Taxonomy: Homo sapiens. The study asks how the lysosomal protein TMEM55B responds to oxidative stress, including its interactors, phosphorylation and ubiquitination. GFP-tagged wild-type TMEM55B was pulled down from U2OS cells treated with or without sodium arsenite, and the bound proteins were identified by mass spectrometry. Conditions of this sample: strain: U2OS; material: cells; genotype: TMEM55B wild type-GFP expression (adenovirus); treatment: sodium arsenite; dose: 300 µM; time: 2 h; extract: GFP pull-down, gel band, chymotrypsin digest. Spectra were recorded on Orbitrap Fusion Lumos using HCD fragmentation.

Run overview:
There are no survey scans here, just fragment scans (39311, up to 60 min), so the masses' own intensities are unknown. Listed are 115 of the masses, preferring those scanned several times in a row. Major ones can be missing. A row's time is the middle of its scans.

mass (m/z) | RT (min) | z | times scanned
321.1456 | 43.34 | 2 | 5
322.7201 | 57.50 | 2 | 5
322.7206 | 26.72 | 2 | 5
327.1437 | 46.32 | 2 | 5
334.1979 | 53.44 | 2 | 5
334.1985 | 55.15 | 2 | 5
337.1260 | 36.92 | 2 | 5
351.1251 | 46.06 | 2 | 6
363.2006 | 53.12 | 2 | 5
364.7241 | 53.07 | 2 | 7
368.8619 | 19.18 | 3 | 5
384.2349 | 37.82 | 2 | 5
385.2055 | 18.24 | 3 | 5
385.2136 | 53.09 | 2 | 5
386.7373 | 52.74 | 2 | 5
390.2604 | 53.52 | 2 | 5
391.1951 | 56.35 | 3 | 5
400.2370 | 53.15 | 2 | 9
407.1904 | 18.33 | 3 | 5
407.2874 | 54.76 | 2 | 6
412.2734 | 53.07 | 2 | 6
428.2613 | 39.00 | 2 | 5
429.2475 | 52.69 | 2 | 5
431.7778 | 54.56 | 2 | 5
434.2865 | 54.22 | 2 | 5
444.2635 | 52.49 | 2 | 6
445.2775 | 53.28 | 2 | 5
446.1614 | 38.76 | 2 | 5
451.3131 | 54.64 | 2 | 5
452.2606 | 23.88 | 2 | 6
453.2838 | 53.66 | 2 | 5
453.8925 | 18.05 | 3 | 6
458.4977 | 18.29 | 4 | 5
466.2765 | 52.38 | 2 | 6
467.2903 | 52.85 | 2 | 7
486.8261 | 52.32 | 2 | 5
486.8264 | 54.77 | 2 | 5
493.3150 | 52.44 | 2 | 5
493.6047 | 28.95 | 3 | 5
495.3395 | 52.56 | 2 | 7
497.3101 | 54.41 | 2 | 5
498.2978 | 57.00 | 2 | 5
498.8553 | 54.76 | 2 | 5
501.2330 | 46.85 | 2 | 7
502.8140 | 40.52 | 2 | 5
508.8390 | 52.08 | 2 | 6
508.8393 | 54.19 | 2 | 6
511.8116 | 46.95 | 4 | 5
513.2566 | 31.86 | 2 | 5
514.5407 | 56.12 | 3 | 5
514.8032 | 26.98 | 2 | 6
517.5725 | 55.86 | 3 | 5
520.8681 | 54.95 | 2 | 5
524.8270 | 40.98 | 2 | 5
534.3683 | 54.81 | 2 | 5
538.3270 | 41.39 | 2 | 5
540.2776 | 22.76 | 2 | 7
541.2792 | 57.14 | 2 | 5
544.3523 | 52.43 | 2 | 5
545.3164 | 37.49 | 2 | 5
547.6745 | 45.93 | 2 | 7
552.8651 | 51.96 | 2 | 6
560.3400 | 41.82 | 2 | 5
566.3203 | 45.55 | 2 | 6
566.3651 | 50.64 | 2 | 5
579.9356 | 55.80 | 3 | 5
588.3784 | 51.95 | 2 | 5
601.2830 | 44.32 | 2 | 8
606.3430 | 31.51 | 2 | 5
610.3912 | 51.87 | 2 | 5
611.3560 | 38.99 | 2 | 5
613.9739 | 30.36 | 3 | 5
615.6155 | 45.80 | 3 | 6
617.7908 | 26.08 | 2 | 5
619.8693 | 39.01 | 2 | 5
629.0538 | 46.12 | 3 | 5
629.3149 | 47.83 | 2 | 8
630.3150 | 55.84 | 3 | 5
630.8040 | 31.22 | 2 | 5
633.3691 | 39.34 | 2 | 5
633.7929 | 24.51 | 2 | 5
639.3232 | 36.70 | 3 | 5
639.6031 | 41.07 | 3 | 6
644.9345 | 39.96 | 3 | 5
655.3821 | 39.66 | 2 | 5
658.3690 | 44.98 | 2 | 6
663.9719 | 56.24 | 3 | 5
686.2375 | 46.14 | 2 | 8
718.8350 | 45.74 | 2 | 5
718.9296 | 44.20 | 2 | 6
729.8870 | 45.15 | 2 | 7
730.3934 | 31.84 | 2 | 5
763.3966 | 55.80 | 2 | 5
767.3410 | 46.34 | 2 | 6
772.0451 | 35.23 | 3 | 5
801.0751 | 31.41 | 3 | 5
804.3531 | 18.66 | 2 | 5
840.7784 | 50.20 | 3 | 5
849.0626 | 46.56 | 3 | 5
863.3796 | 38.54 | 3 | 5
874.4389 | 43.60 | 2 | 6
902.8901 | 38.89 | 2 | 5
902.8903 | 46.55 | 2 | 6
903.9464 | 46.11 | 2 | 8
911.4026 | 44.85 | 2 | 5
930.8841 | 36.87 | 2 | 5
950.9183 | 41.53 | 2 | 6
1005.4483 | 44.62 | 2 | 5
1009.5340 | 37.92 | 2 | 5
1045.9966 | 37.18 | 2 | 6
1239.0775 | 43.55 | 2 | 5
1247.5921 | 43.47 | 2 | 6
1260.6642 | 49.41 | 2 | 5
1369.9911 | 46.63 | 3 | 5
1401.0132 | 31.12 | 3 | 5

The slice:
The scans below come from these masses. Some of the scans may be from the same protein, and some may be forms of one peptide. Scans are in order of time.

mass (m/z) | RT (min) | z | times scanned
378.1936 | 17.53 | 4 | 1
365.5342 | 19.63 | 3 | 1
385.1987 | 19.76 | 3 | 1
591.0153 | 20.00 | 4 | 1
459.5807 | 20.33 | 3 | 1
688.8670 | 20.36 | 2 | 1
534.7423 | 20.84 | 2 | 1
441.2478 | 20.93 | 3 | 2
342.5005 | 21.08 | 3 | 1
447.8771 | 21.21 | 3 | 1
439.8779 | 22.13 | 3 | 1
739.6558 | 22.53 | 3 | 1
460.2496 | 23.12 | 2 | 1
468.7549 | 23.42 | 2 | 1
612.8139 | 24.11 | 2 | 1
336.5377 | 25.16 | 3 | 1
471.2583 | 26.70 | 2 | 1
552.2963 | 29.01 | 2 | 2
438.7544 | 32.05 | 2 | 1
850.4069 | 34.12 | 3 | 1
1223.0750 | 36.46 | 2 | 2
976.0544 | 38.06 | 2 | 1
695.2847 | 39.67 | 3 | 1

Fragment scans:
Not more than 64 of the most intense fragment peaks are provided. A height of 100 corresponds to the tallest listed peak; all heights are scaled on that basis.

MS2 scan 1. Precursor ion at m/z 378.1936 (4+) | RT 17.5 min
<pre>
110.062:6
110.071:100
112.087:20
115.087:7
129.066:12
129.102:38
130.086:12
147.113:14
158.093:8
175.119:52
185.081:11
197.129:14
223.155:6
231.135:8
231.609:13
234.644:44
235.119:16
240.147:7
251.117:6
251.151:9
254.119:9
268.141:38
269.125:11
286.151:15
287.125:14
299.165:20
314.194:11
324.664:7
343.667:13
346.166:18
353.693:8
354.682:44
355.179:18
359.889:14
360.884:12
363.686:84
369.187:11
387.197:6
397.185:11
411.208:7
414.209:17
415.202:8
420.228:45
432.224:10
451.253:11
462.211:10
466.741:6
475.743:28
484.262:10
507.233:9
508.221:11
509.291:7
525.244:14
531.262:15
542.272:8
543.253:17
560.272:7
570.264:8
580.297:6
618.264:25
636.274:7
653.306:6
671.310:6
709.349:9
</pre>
Proposed peptide: EREQQIEEHRR
Confidence: firm
Lower-ranked matches: none
Peaks accounted for: imm(H) (110.071), imm(R-17) (112.087), y1-17 (158.093), y1 (175.119), y3^2+ (234.644), b2-18 (268.141), b2-17 (269.125), b2 (286.151), y4^2+ (299.165), y2-17 (314.194), y5-18^2+ (354.682), y5^2+ (363.686), a3 (387.197), b3-18 (397.185), internal REQ (414.209), y6^2+ (420.228), y3-17 (451.253), y7-17^2+ (475.743), y7^2+ (484.262), b4-18 (525.244), internal REQQ (542.272), b4 (543.253), y4-17 (580.297), b5-18 (653.306), b5 (671.310)

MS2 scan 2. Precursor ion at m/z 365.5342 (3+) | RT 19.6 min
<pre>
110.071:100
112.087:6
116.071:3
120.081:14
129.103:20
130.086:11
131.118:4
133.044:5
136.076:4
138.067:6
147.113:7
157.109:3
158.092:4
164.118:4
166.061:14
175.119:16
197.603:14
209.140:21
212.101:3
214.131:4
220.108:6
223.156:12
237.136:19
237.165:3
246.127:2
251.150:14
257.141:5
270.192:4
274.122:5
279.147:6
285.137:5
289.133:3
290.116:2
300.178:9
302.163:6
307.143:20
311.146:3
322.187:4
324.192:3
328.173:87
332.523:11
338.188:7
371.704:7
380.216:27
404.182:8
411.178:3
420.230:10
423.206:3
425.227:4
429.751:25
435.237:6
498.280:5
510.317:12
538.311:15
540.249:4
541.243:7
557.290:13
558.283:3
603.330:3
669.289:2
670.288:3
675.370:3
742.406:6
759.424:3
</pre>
Proposed peptide: RGNPLHLC[+57.0215]K
Confidence: firm
Lower-ranked matches: none
Peaks accounted for: imm(H) (110.071), imm(R-17) (112.087), y1-18 (129.103), y1-17 (130.086), imm(C(cam)) (133.044), y1 (147.113), b2 (214.131), internal LH-28 (223.156), internal LC[+57.0215]-28 (246.127), internal LH (251.150), internal LC[+57.0215] (274.122), y4^2+ (279.147), y2-18 (289.133), y2-17 (290.116), a3 (300.178), y2 (307.143), b3-17 (311.146), b3 (328.173), b6^2+ (338.188), internal HLC[+57.0215] (411.178), y3 (420.230), b4 (425.227), a5 (510.317), b5 (538.311), y4 (557.290), b6 (675.370)

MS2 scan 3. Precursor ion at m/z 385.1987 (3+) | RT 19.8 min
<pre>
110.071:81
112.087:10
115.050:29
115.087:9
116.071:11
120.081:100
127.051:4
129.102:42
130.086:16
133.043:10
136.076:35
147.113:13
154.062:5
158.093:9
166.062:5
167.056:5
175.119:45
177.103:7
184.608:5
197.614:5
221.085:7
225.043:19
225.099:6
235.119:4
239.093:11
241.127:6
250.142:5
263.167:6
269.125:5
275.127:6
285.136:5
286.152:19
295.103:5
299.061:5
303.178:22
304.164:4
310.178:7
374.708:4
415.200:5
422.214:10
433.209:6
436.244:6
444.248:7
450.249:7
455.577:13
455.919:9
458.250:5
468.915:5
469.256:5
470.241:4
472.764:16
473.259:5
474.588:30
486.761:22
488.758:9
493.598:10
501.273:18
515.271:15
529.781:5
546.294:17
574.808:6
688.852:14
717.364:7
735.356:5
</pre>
Proposed peptide: KFHSAC[+57.0215]LYK
Confidence: good
Lower-ranked matches: none
Peaks accounted for: imm(H) (110.071), imm(F) (120.081), y1-18 (129.102), y1-17 (130.086), imm(C(cam)) (133.043), imm(Y) (136.076), y1 (147.113), b5^2+ (286.152), y2 (310.178)

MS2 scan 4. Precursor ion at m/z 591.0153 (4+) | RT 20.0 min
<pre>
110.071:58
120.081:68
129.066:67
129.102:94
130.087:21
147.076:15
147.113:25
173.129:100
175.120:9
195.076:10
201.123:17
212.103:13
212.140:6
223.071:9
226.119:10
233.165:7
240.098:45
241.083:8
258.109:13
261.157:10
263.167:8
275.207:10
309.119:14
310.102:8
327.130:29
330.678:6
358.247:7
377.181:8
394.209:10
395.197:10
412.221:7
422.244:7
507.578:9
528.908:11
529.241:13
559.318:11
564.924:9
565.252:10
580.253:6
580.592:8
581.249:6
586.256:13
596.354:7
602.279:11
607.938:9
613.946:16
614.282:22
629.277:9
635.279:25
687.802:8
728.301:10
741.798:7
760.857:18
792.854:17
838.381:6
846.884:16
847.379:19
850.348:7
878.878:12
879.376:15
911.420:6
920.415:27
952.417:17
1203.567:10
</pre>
Proposed peptide: EQSIFGDHRDEEEETHM[+15.9949]KK
Confidence: firm
Lower-ranked matches: none
Peaks accounted for: imm(H) (110.071), imm(F) (120.081), y1-18 (129.102), y1-17 (130.087), y1 (147.113), b2-18 (240.098), b2-17 (241.083), b2 (258.109), y2 (275.207), b3-18 (327.130), y5^2+ (330.678), y3-64 (358.247), y6^2+ (395.197), y3 (422.244), y12^3+ (528.908), y12^3+ isotope (529.241), y9-17^2+ (580.253), y14^3+ (586.256), y5-64 (596.354), y15^3+ (635.279), y12-64^2+ (760.857), y12^2+ (792.854), y14-64^2+ (846.884), y14-64^2+ isotope (847.379), y14^2+ (878.878), y14^2+ isotope (879.376), y15-64^2+ (920.415), y15^2+ (952.417)

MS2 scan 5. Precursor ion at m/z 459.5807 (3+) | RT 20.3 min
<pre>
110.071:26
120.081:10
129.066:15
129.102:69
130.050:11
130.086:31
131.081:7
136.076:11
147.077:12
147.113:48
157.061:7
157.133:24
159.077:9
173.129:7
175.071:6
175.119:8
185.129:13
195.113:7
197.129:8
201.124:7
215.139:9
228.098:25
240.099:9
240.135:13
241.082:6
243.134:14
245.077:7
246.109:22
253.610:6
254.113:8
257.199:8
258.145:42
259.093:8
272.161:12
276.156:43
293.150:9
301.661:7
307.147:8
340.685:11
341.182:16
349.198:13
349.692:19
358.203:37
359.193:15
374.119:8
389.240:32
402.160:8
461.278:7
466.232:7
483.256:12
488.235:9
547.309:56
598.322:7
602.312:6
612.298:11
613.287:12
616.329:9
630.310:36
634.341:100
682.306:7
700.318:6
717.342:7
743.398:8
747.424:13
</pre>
Proposed peptide: KKDEELSSALEK
Confidence: firm
Lower-ranked matches: none
Peaks accounted for: b2^2+ (129.102), y1-17 (130.086), internal SA-28 (131.081), internal SS-28 (147.077), y1 (147.113), internal SS-18 (157.061), internal AL-28 (157.133), internal SA (159.077), internal LS-28 (173.129), internal SS (175.071), internal AL (185.129), internal LS (201.124), internal EL-28 (215.139), internal SSA-18 (228.098), internal EE-18 (241.082), internal EL (243.134), internal DE (245.077), internal SSA (246.109), b2 (257.199), y2-18 (258.145), internal EE (259.093), internal SAL (272.161), y2 (276.156), b5-17^2+ (307.147), internal LSSA (359.193), internal DEE (374.119), y3 (389.240), b4-18 (483.256), y5 (547.309), a5 (602.312), b5-18 (612.298), b5-17 (613.287), y6-18 (616.329), b5 (630.310), y6 (634.341), b6 (743.398), y7 (747.424)

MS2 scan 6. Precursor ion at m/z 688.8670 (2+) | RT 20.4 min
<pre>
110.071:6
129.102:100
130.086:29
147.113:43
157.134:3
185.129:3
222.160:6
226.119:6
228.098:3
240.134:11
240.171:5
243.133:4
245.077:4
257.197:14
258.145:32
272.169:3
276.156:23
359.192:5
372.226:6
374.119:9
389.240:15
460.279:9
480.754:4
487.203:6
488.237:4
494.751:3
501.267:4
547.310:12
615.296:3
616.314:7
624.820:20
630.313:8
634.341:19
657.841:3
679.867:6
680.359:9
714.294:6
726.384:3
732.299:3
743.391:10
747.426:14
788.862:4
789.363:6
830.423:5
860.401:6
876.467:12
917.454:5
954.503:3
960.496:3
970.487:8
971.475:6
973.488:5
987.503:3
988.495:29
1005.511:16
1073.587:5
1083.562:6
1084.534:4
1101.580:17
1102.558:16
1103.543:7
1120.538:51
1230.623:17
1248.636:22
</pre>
The same neutral mass as scan 5, in a different charge state and at about the same time. Shared peaks include that scan's b5, b6, y1, y2, y3, y5, y6 and y7.
Proposed peptide: KKDEELSSALEK
Confidence: firm
Lower-ranked matches: none
Peaks accounted for: y1-18 (129.102), y1-17 (130.086), y1 (147.113), internal AL-28 (157.134), internal AL (185.129), b2-17 (240.171), internal EL (243.133), internal DE (245.077), b2 (257.197), y2-18 (258.145), y2 (276.156), internal LSSA (359.192), b3 (372.226), internal DEE (374.119), y3 (389.240), y4 (460.279), internal DEEL (487.203), b9^2+ (494.751), b4 (501.267), y5 (547.310), y11^2+ (624.820), b5 (630.313), y6 (634.341), parent-18^2+ (679.867), parent-17^2+ (680.359), b6 (743.391), y7 (747.426), b7 (830.423), y8 (876.467), b8 (917.454), a9 (960.496), b9-18 (970.487), b9-17 (971.475), y9-18 (987.503), b9 (988.495), y9 (1005.511), a10 (1073.587), b10-18 (1083.562), b10 (1101.580), y10 (1120.538), b11 (1230.623), y11 (1248.636)

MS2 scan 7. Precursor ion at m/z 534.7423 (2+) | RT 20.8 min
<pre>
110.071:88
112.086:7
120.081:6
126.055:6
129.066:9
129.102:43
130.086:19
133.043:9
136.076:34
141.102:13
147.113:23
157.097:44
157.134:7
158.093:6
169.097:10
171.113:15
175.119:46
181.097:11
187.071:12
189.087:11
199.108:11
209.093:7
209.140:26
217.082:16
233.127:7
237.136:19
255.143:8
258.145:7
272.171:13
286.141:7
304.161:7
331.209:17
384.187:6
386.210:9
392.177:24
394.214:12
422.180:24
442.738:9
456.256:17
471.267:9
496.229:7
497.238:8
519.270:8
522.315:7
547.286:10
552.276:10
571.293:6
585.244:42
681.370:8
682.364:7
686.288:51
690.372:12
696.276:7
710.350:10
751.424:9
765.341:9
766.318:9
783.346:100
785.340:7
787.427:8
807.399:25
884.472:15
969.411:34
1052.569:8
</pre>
Proposed peptide: VGEPTYSC[+57.0215]R
Confidence: firm
Lower-ranked matches: none
Peaks accounted for: imm(R-17) (112.086), a2 (129.102), imm(C(cam)) (133.043), imm(Y) (136.076), b2 (157.097), y1-17 (158.093), internal PT-28 (171.113), y1 (175.119), internal PT-18 (181.097), internal GE (187.071), internal PT (199.108), a3 (258.145), b3 (286.141), y6^2+ (392.177), y3 (422.180), y4 (585.244), y5 (686.288), y6-18 (765.341), y6-17 (766.318), y6 (783.346), y8 (969.411)

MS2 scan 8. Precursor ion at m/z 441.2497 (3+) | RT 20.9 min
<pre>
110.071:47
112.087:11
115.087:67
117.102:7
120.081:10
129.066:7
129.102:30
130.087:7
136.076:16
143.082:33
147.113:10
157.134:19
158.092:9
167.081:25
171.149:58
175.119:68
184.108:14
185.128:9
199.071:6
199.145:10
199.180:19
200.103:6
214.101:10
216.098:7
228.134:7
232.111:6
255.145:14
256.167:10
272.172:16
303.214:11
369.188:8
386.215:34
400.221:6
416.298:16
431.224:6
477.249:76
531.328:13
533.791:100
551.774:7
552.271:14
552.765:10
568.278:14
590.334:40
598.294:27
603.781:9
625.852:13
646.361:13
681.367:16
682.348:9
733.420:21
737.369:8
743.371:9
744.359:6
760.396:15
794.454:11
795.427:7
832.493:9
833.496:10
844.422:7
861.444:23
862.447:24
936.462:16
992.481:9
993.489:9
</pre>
Proposed peptide: AAIIAQRPDNPR
Confidence: firm
Lower-ranked matches: none
Peaks accounted for: imm(R-17) (112.087), a2 (115.087), b2 (143.082), internal AI-28 (157.134), y1-17 (158.092), y1 (175.119), internal AI (185.128), internal AQ (200.103), y2-17 (255.145), b3 (256.167), y2 (272.172), y3-17 (369.188), y3 (386.215), y8^2+ (477.249), y9^2+ (533.791), y10^2+ (590.334), y5 (598.294), y11^2+ (625.852), y6-17 (737.369), y8-17 (936.462)

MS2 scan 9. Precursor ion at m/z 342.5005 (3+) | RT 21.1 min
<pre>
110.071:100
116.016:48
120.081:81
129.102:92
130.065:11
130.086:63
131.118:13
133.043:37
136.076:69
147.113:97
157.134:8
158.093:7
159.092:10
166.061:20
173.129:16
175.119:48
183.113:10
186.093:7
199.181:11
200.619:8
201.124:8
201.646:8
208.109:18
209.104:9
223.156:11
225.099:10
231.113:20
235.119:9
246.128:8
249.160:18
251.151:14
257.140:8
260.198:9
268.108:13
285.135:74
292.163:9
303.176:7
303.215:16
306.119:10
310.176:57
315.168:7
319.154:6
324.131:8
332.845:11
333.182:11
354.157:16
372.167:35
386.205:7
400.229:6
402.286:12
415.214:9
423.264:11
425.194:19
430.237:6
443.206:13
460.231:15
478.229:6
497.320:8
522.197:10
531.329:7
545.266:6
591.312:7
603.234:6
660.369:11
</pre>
Proposed peptide: FHSAC[+57.0215]LYK
Confidence: firm
Lower-ranked matches: none
Peaks accounted for: imm(H) (110.071), imm(F) (120.081), y1-18 (129.102), y1-17 (130.086), imm(C(cam)) (133.043), imm(Y) (136.076), y1 (147.113), internal HS (225.099), a2 (257.140), b2 (285.135), y2-18 (292.163), y2 (310.176), y5-17^2+ (319.154), b3-18 (354.157), b3 (372.167), y3 (423.264), b4-18 (425.194), b4 (443.206), b5 (603.234)

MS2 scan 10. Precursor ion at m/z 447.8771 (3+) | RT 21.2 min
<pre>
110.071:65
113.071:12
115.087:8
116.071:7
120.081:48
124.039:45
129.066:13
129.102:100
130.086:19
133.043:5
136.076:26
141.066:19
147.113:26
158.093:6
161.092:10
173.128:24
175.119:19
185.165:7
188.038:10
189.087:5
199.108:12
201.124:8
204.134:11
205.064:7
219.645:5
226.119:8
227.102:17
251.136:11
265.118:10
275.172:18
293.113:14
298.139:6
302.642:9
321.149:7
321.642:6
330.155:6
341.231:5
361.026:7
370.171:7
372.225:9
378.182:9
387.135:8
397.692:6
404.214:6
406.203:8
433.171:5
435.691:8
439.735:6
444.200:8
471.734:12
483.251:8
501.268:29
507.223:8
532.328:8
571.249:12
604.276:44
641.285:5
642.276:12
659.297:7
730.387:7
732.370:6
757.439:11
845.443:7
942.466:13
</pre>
Proposed peptide: GM[+15.9949]YELKPEC[+57.0215]AK
Confidence: firm
Lower-ranked matches: none
Peaks accounted for: y1-18 (129.102), y1-17 (130.086), imm(C(cam)) (133.043), imm(Y) (136.076), b2-64 (141.066), y1 (147.113), y2-17 (201.124), b2 (205.064), y5^2+ (302.642), y3 (378.182), b4-64 (433.171), y4 (507.223), y5 (604.276), y6 (732.370)

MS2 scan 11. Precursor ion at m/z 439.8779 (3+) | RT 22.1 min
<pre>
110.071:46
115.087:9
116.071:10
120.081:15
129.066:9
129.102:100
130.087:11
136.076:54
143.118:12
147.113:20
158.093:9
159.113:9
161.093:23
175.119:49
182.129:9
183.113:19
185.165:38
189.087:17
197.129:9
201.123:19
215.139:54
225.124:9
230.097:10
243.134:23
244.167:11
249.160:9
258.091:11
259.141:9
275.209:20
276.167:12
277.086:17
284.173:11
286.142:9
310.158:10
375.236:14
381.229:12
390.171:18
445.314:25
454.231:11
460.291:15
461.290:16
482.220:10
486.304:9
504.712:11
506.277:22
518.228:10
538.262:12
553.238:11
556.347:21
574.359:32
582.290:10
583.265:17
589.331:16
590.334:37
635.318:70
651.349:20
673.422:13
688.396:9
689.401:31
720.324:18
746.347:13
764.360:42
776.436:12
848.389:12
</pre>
Proposed peptide: VLPC[+57.0215]QHTFC[+57.0215]R
Confidence: firm
Lower-ranked matches: none
Peaks accounted for: imm(H) (110.071), imm(F) (120.081), y1-17 (158.093), y1 (175.119), a2 (185.165), y3 (482.220), y7^2+ (504.712), y8^2+ (553.238), y4 (583.265), y5 (720.324), y6 (848.389)

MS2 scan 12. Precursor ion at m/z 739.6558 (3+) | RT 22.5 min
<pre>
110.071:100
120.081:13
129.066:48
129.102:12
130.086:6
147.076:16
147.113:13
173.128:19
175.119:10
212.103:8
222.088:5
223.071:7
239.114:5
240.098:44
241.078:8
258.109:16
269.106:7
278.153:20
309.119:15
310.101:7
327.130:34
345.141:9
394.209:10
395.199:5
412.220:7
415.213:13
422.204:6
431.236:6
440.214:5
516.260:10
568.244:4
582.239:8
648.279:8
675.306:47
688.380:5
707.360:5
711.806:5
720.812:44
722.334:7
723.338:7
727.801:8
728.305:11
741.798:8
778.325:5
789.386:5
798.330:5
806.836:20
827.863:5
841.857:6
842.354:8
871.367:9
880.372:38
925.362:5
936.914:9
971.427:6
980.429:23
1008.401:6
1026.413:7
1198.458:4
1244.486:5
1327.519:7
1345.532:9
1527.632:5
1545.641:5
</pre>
Relative to scan 4, the neutral mass is about 144.09 Da lighter. Recurring here: that scan's b2 and y1. Shifted by that mass, divided by the ion's charge: scan 4's y3 to 278.153 (y2 here), y12^2+ to 720.812 (y11^2+ here), y14^2+ to 806.836 (y13^2+ here), y15^2+ to 880.372 (y14^2+ here).
Proposed peptide: EQSIFGDHRDEEEETHMK
Confidence: firm
Lower-ranked matches: none
Peaks accounted for: imm(H) (110.071), imm(F) (120.081), y1-18 (129.102), y1-17 (130.086), y1 (147.113), internal TH (239.114), b2-18 (240.098), b2 (258.109), internal HM (269.106), y2 (278.153), b3-18 (327.130), b3 (345.141), y3 (415.213), b4-18 (440.214), y4 (516.260), y11-18^2+ (711.806), y11^2+ (720.812), y12^2+ (778.325), y13-17^2+ (798.330), y13^2+ (806.836), b14-18^2+ (842.354), y14-18^2+ (871.367), y14^2+ (880.372), y15^2+ (936.914), y16-18^2+ (971.427), y16^2+ (980.429)

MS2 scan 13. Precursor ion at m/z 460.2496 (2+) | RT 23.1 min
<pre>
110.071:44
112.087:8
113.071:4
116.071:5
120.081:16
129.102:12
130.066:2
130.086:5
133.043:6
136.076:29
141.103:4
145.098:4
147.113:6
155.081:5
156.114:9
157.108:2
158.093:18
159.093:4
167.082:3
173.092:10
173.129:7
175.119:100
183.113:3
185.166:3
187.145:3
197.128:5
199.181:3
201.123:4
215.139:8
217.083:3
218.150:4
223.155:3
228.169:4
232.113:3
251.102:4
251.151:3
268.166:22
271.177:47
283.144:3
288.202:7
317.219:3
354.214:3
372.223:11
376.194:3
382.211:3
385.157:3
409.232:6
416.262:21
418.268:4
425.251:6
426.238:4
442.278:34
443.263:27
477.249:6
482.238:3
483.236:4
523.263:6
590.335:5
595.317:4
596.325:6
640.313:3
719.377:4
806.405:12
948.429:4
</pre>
Proposed peptide: LSEIC[+57.0215]VAK
Confidence: good
Lower-ranked matches: none
Peaks accounted for: y1-18 (129.102), y1-17 (130.086), imm(C(cam)) (133.043), y1 (147.113), a2 (173.129), b2-18 (183.113), b2 (201.123), y2 (218.150), y3 (317.219), y4 (477.249), y5 (590.335), y6 (719.377), y7 (806.405)

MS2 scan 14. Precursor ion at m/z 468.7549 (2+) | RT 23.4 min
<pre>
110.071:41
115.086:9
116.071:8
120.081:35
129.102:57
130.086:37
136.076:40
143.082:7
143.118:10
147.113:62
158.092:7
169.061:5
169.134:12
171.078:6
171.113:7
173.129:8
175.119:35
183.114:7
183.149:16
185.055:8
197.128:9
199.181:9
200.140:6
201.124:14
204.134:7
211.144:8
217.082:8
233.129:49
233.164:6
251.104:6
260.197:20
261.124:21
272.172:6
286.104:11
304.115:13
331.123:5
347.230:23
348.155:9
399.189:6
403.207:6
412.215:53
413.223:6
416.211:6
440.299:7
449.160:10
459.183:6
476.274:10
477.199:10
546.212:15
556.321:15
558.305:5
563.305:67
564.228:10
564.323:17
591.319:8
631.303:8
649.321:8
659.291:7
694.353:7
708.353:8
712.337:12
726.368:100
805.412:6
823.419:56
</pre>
Proposed peptide: IPYSESIK
Confidence: firm
Lower-ranked matches: none
Peaks accounted for: y1-18 (129.102), y1-17 (130.086), imm(Y) (136.076), y1 (147.113), internal SI-28 (173.129), internal SI-18 (183.114), a2 (183.149), internal SI (201.124), b2 (211.144), internal SE (217.082), internal PY-28 (233.129), internal YS (251.104), y2 (260.197), internal PY (261.124), internal SES-18 (286.104), internal SES (304.115), y3 (347.230), internal PYS (348.155), y7-18^2+ (403.207), y7^2+ (412.215), y4 (476.274), internal PYSE (477.199), y5 (563.305), internal PYSES (564.228), y6-18 (708.353), y6 (726.368), y7-18 (805.412), y7 (823.419)

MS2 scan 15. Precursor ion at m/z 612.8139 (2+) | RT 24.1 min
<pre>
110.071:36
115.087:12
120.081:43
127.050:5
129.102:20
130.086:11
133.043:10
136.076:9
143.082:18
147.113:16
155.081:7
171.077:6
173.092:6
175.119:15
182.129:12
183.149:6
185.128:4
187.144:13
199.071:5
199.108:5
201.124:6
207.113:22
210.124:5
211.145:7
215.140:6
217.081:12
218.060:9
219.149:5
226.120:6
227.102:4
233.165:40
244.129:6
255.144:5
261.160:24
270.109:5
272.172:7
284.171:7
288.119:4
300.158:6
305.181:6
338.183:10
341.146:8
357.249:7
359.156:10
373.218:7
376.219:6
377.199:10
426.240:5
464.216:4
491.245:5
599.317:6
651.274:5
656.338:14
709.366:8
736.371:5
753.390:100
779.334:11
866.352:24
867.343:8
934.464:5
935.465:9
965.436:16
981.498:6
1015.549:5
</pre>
Proposed peptide: ALDLAGDPTSHK
Confidence: good
Lower-ranked matches: none
Peaks accounted for: imm(H) (110.071), y1-18 (129.102), y1-17 (130.086), y1 (147.113), b2 (185.128), internal GDP (270.109), y2 (284.171), b3 (300.158), internal AGDP (341.146), b7 (656.338), b8 (753.390)
Probably co-isolated: LFVSGAC[+57.0215]DASAK (2+, m/z 613.30): b2 (261.160), y4 (376.219), y5 (491.245), y8 (779.334), y10 (965.436)

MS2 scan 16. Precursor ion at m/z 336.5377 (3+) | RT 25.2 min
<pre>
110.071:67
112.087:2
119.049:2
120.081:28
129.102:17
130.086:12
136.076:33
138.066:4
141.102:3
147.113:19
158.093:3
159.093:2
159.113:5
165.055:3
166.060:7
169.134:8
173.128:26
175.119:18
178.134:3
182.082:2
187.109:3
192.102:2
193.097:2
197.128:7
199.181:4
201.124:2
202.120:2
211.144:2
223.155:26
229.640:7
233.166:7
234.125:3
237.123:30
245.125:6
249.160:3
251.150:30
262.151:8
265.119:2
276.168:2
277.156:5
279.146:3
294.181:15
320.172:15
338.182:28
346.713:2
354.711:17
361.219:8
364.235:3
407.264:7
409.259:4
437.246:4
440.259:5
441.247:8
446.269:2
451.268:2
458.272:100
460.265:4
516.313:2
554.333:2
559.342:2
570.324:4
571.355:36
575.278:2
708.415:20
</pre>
Proposed peptide: VSIHLPVSR
Confidence: firm
Lower-ranked matches: none
Peaks accounted for: imm(H) (110.071), imm(R-17) (112.087), y1-17 (158.093), a2 (159.113), internal PV-28 (169.134), internal SI-28 (173.128), y1 (175.119), b2 (187.109), internal PV (197.128), internal SI (201.124), internal LP (211.144), internal IH-28 (223.155), y4^2+ (229.640), y2-17 (245.125), internal IH (251.150), y2 (262.151), internal SIH-18 (320.172), internal SIH (338.182), y6^2+ (354.711), y3 (361.219), internal IHL (364.235), a4 (409.259), b4 (437.246), y4-18 (440.259), y4-17 (441.247), internal SIHL (451.268), y4 (458.272), y5-17 (554.333), y5 (571.355), y6 (708.415)

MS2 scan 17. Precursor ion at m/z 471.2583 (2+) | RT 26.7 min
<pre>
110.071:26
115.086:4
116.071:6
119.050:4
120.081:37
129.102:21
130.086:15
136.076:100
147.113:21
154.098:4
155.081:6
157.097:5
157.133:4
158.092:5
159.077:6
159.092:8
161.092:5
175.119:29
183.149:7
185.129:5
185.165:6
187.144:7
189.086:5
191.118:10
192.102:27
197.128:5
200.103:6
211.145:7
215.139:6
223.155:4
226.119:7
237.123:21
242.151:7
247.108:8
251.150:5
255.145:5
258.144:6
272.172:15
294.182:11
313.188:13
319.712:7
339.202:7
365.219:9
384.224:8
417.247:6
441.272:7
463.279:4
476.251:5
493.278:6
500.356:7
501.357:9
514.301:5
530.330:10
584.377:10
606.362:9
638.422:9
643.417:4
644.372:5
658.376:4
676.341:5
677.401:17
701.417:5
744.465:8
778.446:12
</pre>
Proposed peptide: YTALQAFK
Confidence: firm
Lower-ranked matches: none
Peaks accounted for: imm(F) (120.081), y1-18 (129.102), y1-17 (130.086), imm(Y) (136.076), y1 (147.113), internal AL-28 (157.133), internal AL (185.129), internal QA (200.103), a2 (237.123), internal LQ (242.151), b2-18 (247.108), y2 (294.182), internal ALQ (313.188), y6^2+ (339.202), y3 (365.219), internal ALQA (384.224), y4-17 (476.251), y4 (493.278), y5 (606.362), y6 (677.401), y7 (778.446)

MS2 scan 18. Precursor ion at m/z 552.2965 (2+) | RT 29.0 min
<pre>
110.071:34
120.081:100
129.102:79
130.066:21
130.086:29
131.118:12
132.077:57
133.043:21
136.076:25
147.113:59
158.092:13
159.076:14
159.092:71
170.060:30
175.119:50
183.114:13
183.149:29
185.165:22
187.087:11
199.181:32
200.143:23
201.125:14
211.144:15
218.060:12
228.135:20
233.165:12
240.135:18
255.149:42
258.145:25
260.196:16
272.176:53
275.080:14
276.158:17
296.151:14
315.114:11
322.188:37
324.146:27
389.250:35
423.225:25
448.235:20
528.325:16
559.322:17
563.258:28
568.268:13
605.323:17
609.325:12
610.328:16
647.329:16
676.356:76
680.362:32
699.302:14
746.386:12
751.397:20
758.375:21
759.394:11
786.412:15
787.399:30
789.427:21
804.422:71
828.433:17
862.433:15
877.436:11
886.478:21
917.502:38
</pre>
Proposed peptide: WLQATDLTR
Confidence: firm
Lower-ranked matches: none
Peaks accounted for: y1-17 (158.092), imm(W) (159.092), y1 (175.119), a2 (272.176), y3 (389.250), y5 (605.323), y6 (676.356), y7-18 (786.412), y7-17 (787.399), y7 (804.422), b7 (828.433), y8 (917.502)

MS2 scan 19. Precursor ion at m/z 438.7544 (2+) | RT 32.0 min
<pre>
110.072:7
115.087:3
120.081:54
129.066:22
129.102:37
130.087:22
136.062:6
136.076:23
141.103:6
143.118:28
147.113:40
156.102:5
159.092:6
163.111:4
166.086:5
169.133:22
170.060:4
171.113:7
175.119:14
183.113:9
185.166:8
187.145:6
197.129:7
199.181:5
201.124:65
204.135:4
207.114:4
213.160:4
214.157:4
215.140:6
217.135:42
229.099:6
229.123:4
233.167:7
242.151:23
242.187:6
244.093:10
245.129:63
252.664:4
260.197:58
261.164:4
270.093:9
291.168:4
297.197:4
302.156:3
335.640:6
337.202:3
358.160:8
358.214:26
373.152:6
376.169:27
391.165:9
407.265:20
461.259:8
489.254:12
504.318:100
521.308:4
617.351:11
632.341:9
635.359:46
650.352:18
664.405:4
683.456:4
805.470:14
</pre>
Proposed peptide: AGIMPFLK
Confidence: firm
Lower-ranked matches: none
Peaks accounted for: imm(F) (120.081), b2 (129.066), y1-18 (129.102), y1-17 (130.087), y1 (147.113), a3 (214.157), b3 (242.151), y2-18 (242.187), y4^2+ (252.664), y2 (260.197), internal GIM (302.156), internal PFL (358.214), internal MPF (376.169), y3 (407.265), internal IMPF (489.254), y4 (504.318), y5 (635.359), y7 (805.470)

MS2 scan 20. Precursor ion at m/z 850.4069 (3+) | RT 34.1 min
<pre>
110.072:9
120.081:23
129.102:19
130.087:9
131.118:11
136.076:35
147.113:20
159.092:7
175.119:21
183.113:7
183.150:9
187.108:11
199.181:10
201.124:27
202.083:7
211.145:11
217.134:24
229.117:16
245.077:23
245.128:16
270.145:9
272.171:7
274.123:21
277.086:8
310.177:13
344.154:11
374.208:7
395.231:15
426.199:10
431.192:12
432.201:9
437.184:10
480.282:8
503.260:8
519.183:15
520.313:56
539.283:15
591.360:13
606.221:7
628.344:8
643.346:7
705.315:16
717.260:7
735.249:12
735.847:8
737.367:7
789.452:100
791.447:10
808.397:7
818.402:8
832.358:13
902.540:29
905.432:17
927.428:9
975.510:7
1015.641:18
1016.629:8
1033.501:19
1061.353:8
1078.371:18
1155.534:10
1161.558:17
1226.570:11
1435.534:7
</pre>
Proposed peptide: M[+15.9949]ENQSENNDIDEVIIPTAPLYK
Confidence: firm
Lower-ranked matches: none
Peaks accounted for: y1-18 (129.102), y1-17 (130.087), imm(Y) (136.076), y1 (147.113), internal PTA (270.145), b2 (277.086), y2 (310.177), internal PLY (374.208), y7^2+ (395.231), internal PTAPL (480.282), b4 (519.183), y4 (520.313), y5 (591.360), b5 (606.221), internal PTAPLY (643.346), b6-18 (717.260), y7 (789.452), y8 (902.540), b9-17 (1061.353), b9 (1078.371), b12 (1435.534)

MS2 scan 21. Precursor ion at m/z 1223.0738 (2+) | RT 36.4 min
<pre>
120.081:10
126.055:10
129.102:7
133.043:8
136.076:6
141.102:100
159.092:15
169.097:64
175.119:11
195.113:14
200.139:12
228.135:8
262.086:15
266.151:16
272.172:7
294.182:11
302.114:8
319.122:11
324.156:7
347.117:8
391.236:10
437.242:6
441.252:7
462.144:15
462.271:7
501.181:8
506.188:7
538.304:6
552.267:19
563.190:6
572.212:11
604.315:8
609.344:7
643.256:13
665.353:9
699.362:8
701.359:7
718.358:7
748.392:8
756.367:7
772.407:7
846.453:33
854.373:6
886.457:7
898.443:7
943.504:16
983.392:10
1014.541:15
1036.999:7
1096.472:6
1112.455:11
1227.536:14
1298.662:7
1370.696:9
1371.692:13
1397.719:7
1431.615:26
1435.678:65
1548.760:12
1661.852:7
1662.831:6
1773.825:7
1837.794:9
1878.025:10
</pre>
Proposed peptide: APPPVFYNKPPEIDITC[+57.0215]WDAD
Confidence: good
Lower-ranked matches: none
Peaks accounted for: imm(F) (120.081), imm(C(cam)) (133.043), imm(Y) (136.076), a2 (141.102), imm(W) (159.092), b2 (169.097), b3 (266.151), internal PPV (294.182), internal PPE (324.156), internal PPPV (391.236), internal PPEI (437.242), internal PPVF (441.252), internal C[+57.0215]WD (462.144), b5 (462.271), y4 (506.188), internal PPPVF (538.304), internal PPEID (552.267), internal TC[+57.0215]WD (563.190), internal PPVFY (604.315), b6 (609.344), internal PPEIDI (665.353), internal PPVFYN (718.358), b7 (772.407), b8 (886.457), b9 (1014.541), y12 (1431.615), b14-17 (1548.760), b15-17 (1661.852)

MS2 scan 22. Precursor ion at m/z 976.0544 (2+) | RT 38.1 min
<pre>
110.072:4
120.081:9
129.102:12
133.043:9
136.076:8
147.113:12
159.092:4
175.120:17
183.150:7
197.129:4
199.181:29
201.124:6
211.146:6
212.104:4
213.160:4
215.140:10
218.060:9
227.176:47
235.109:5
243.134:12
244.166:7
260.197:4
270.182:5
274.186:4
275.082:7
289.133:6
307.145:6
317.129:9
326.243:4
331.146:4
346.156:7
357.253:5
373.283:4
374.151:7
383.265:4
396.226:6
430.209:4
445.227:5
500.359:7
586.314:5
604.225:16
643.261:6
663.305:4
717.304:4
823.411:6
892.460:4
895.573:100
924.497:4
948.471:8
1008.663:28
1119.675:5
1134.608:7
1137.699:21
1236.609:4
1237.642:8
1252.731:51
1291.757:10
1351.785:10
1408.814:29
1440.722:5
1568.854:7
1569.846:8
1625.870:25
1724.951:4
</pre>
Proposed peptide: ILVGC[+57.0215]GVDELPANILLVR
Confidence: firm
Lower-ranked matches: none
Peaks accounted for: imm(C(cam)) (133.043), y1 (175.120), internal LP-28 (183.150), a2 (199.181), internal LP (211.146), internal LV (213.160), internal EL-28 (215.140), internal GC[+57.0215] (218.060), b2 (227.176), internal EL (243.134), internal LVG (270.182), y2 (274.186), internal GC[+57.0215]G (275.082), internal VGC[+57.0215] (317.129), b3 (326.243), internal VGC[+57.0215]G (374.151), b4 (383.265), internal LPAN (396.226), y4 (500.359), y8 (895.573), y9 (1008.663), y10-18 (1119.675), y10 (1137.699), y11 (1252.731), y12 (1351.785), y13 (1408.814), y14 (1568.854), y14 isotope (1569.846), y15 (1625.870), y16 (1724.951)

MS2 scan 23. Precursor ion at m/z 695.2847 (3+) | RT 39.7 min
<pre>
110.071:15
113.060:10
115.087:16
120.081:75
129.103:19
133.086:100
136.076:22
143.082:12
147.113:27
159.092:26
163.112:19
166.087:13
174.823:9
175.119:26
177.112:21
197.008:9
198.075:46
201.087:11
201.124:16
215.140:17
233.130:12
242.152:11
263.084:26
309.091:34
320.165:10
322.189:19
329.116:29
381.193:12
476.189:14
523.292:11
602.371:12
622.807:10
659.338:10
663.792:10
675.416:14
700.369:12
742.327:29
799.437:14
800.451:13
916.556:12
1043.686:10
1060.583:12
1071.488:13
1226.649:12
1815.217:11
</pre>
Proposed peptide: no reliable match

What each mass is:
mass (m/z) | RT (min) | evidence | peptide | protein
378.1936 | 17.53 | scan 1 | EREQQIEEHRR | DBN1
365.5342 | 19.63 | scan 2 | RGNPLHLC[+57.0215]K | UBR2
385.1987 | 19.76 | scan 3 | KFHSAC[+57.0215]LYK | LTN1
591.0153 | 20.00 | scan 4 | EQSIFGDHRDEEEETHM[+15.9949]KK | DBN1
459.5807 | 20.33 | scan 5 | KKDEELSSALEK | TSG101
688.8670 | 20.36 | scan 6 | KKDEELSSALEK | TSG101
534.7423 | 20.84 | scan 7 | VGEPTYSC[+57.0215]R | UBR2
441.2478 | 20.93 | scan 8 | AAIIAQRPDNPR | DBN1
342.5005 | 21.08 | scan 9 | FHSAC[+57.0215]LYK | LTN1
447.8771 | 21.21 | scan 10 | GM[+15.9949]YELKPEC[+57.0215]AK | UBR2
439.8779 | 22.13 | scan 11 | VLPC[+57.0215]QHTFC[+57.0215]R | SH3RF3
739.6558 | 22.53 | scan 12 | EQSIFGDHRDEEEETHMK | DBN1
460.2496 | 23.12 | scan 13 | LSEIC[+57.0215]VAK | LTN1
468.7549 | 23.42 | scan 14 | IPYSESIK | UBR2
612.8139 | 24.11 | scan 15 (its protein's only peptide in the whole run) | ALDLAGDPTSHK | MDM1 (rests on one peptide)
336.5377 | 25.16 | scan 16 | VSIHLPVSR | UBR2
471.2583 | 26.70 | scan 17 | YTALQAFK | UBR2
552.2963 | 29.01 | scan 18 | WLQATDLTR | UBR2
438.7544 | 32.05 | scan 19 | AGIMPFLK | UBR2
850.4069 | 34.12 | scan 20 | M[+15.9949]ENQSENNDIDEVIIPTAPLYK | TSG101
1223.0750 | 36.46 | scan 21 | APPPVFYNKPPEIDITC[+57.0215]WDAD | DBN1
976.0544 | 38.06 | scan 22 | ILVGC[+57.0215]GVDELPANILLVR | SH3RF3
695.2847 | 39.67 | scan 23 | unknown | -

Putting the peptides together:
- Scans 1, 4, 8, 12 and 21: 5 peptides of Drebrin (DBN1, Q16643). These scans cover residues 227-237, 253-271, 280-291 and 616-636 of its 649 residues.
- Scans 2, 7, 10, 14, 16, 17, 18 and 19: 8 peptides of E3 ubiquitin-protein ligase UBR2 (UBR2, Q8IWV8). These scans cover residues 28-36, 105-113, 463-470, 608-616, 829-839, 1295-1302, 1510-1517 and 1710-1718 of its 1755 residues.
- Scans 3, 9 and 13: 3 peptides of E3 ubiquitin-protein ligase listerin (LTN1, O94822). These scans cover residues 494-501 and 1740-1748 of its 1766 residues.
- Scans 5, 6 and 20: 2 peptides of Tumor susceptibility gene 101 protein (TSG101, Q99816). These scans cover residues 293-326 of its 390 residues.
- Scans 11 and 22: 2 peptides of E3 ubiquitin-protein ligase SH3RF3 (SH3RF3, Q8TEJ3). These scans cover residues 70-79 and 99-116 of its 882 residues.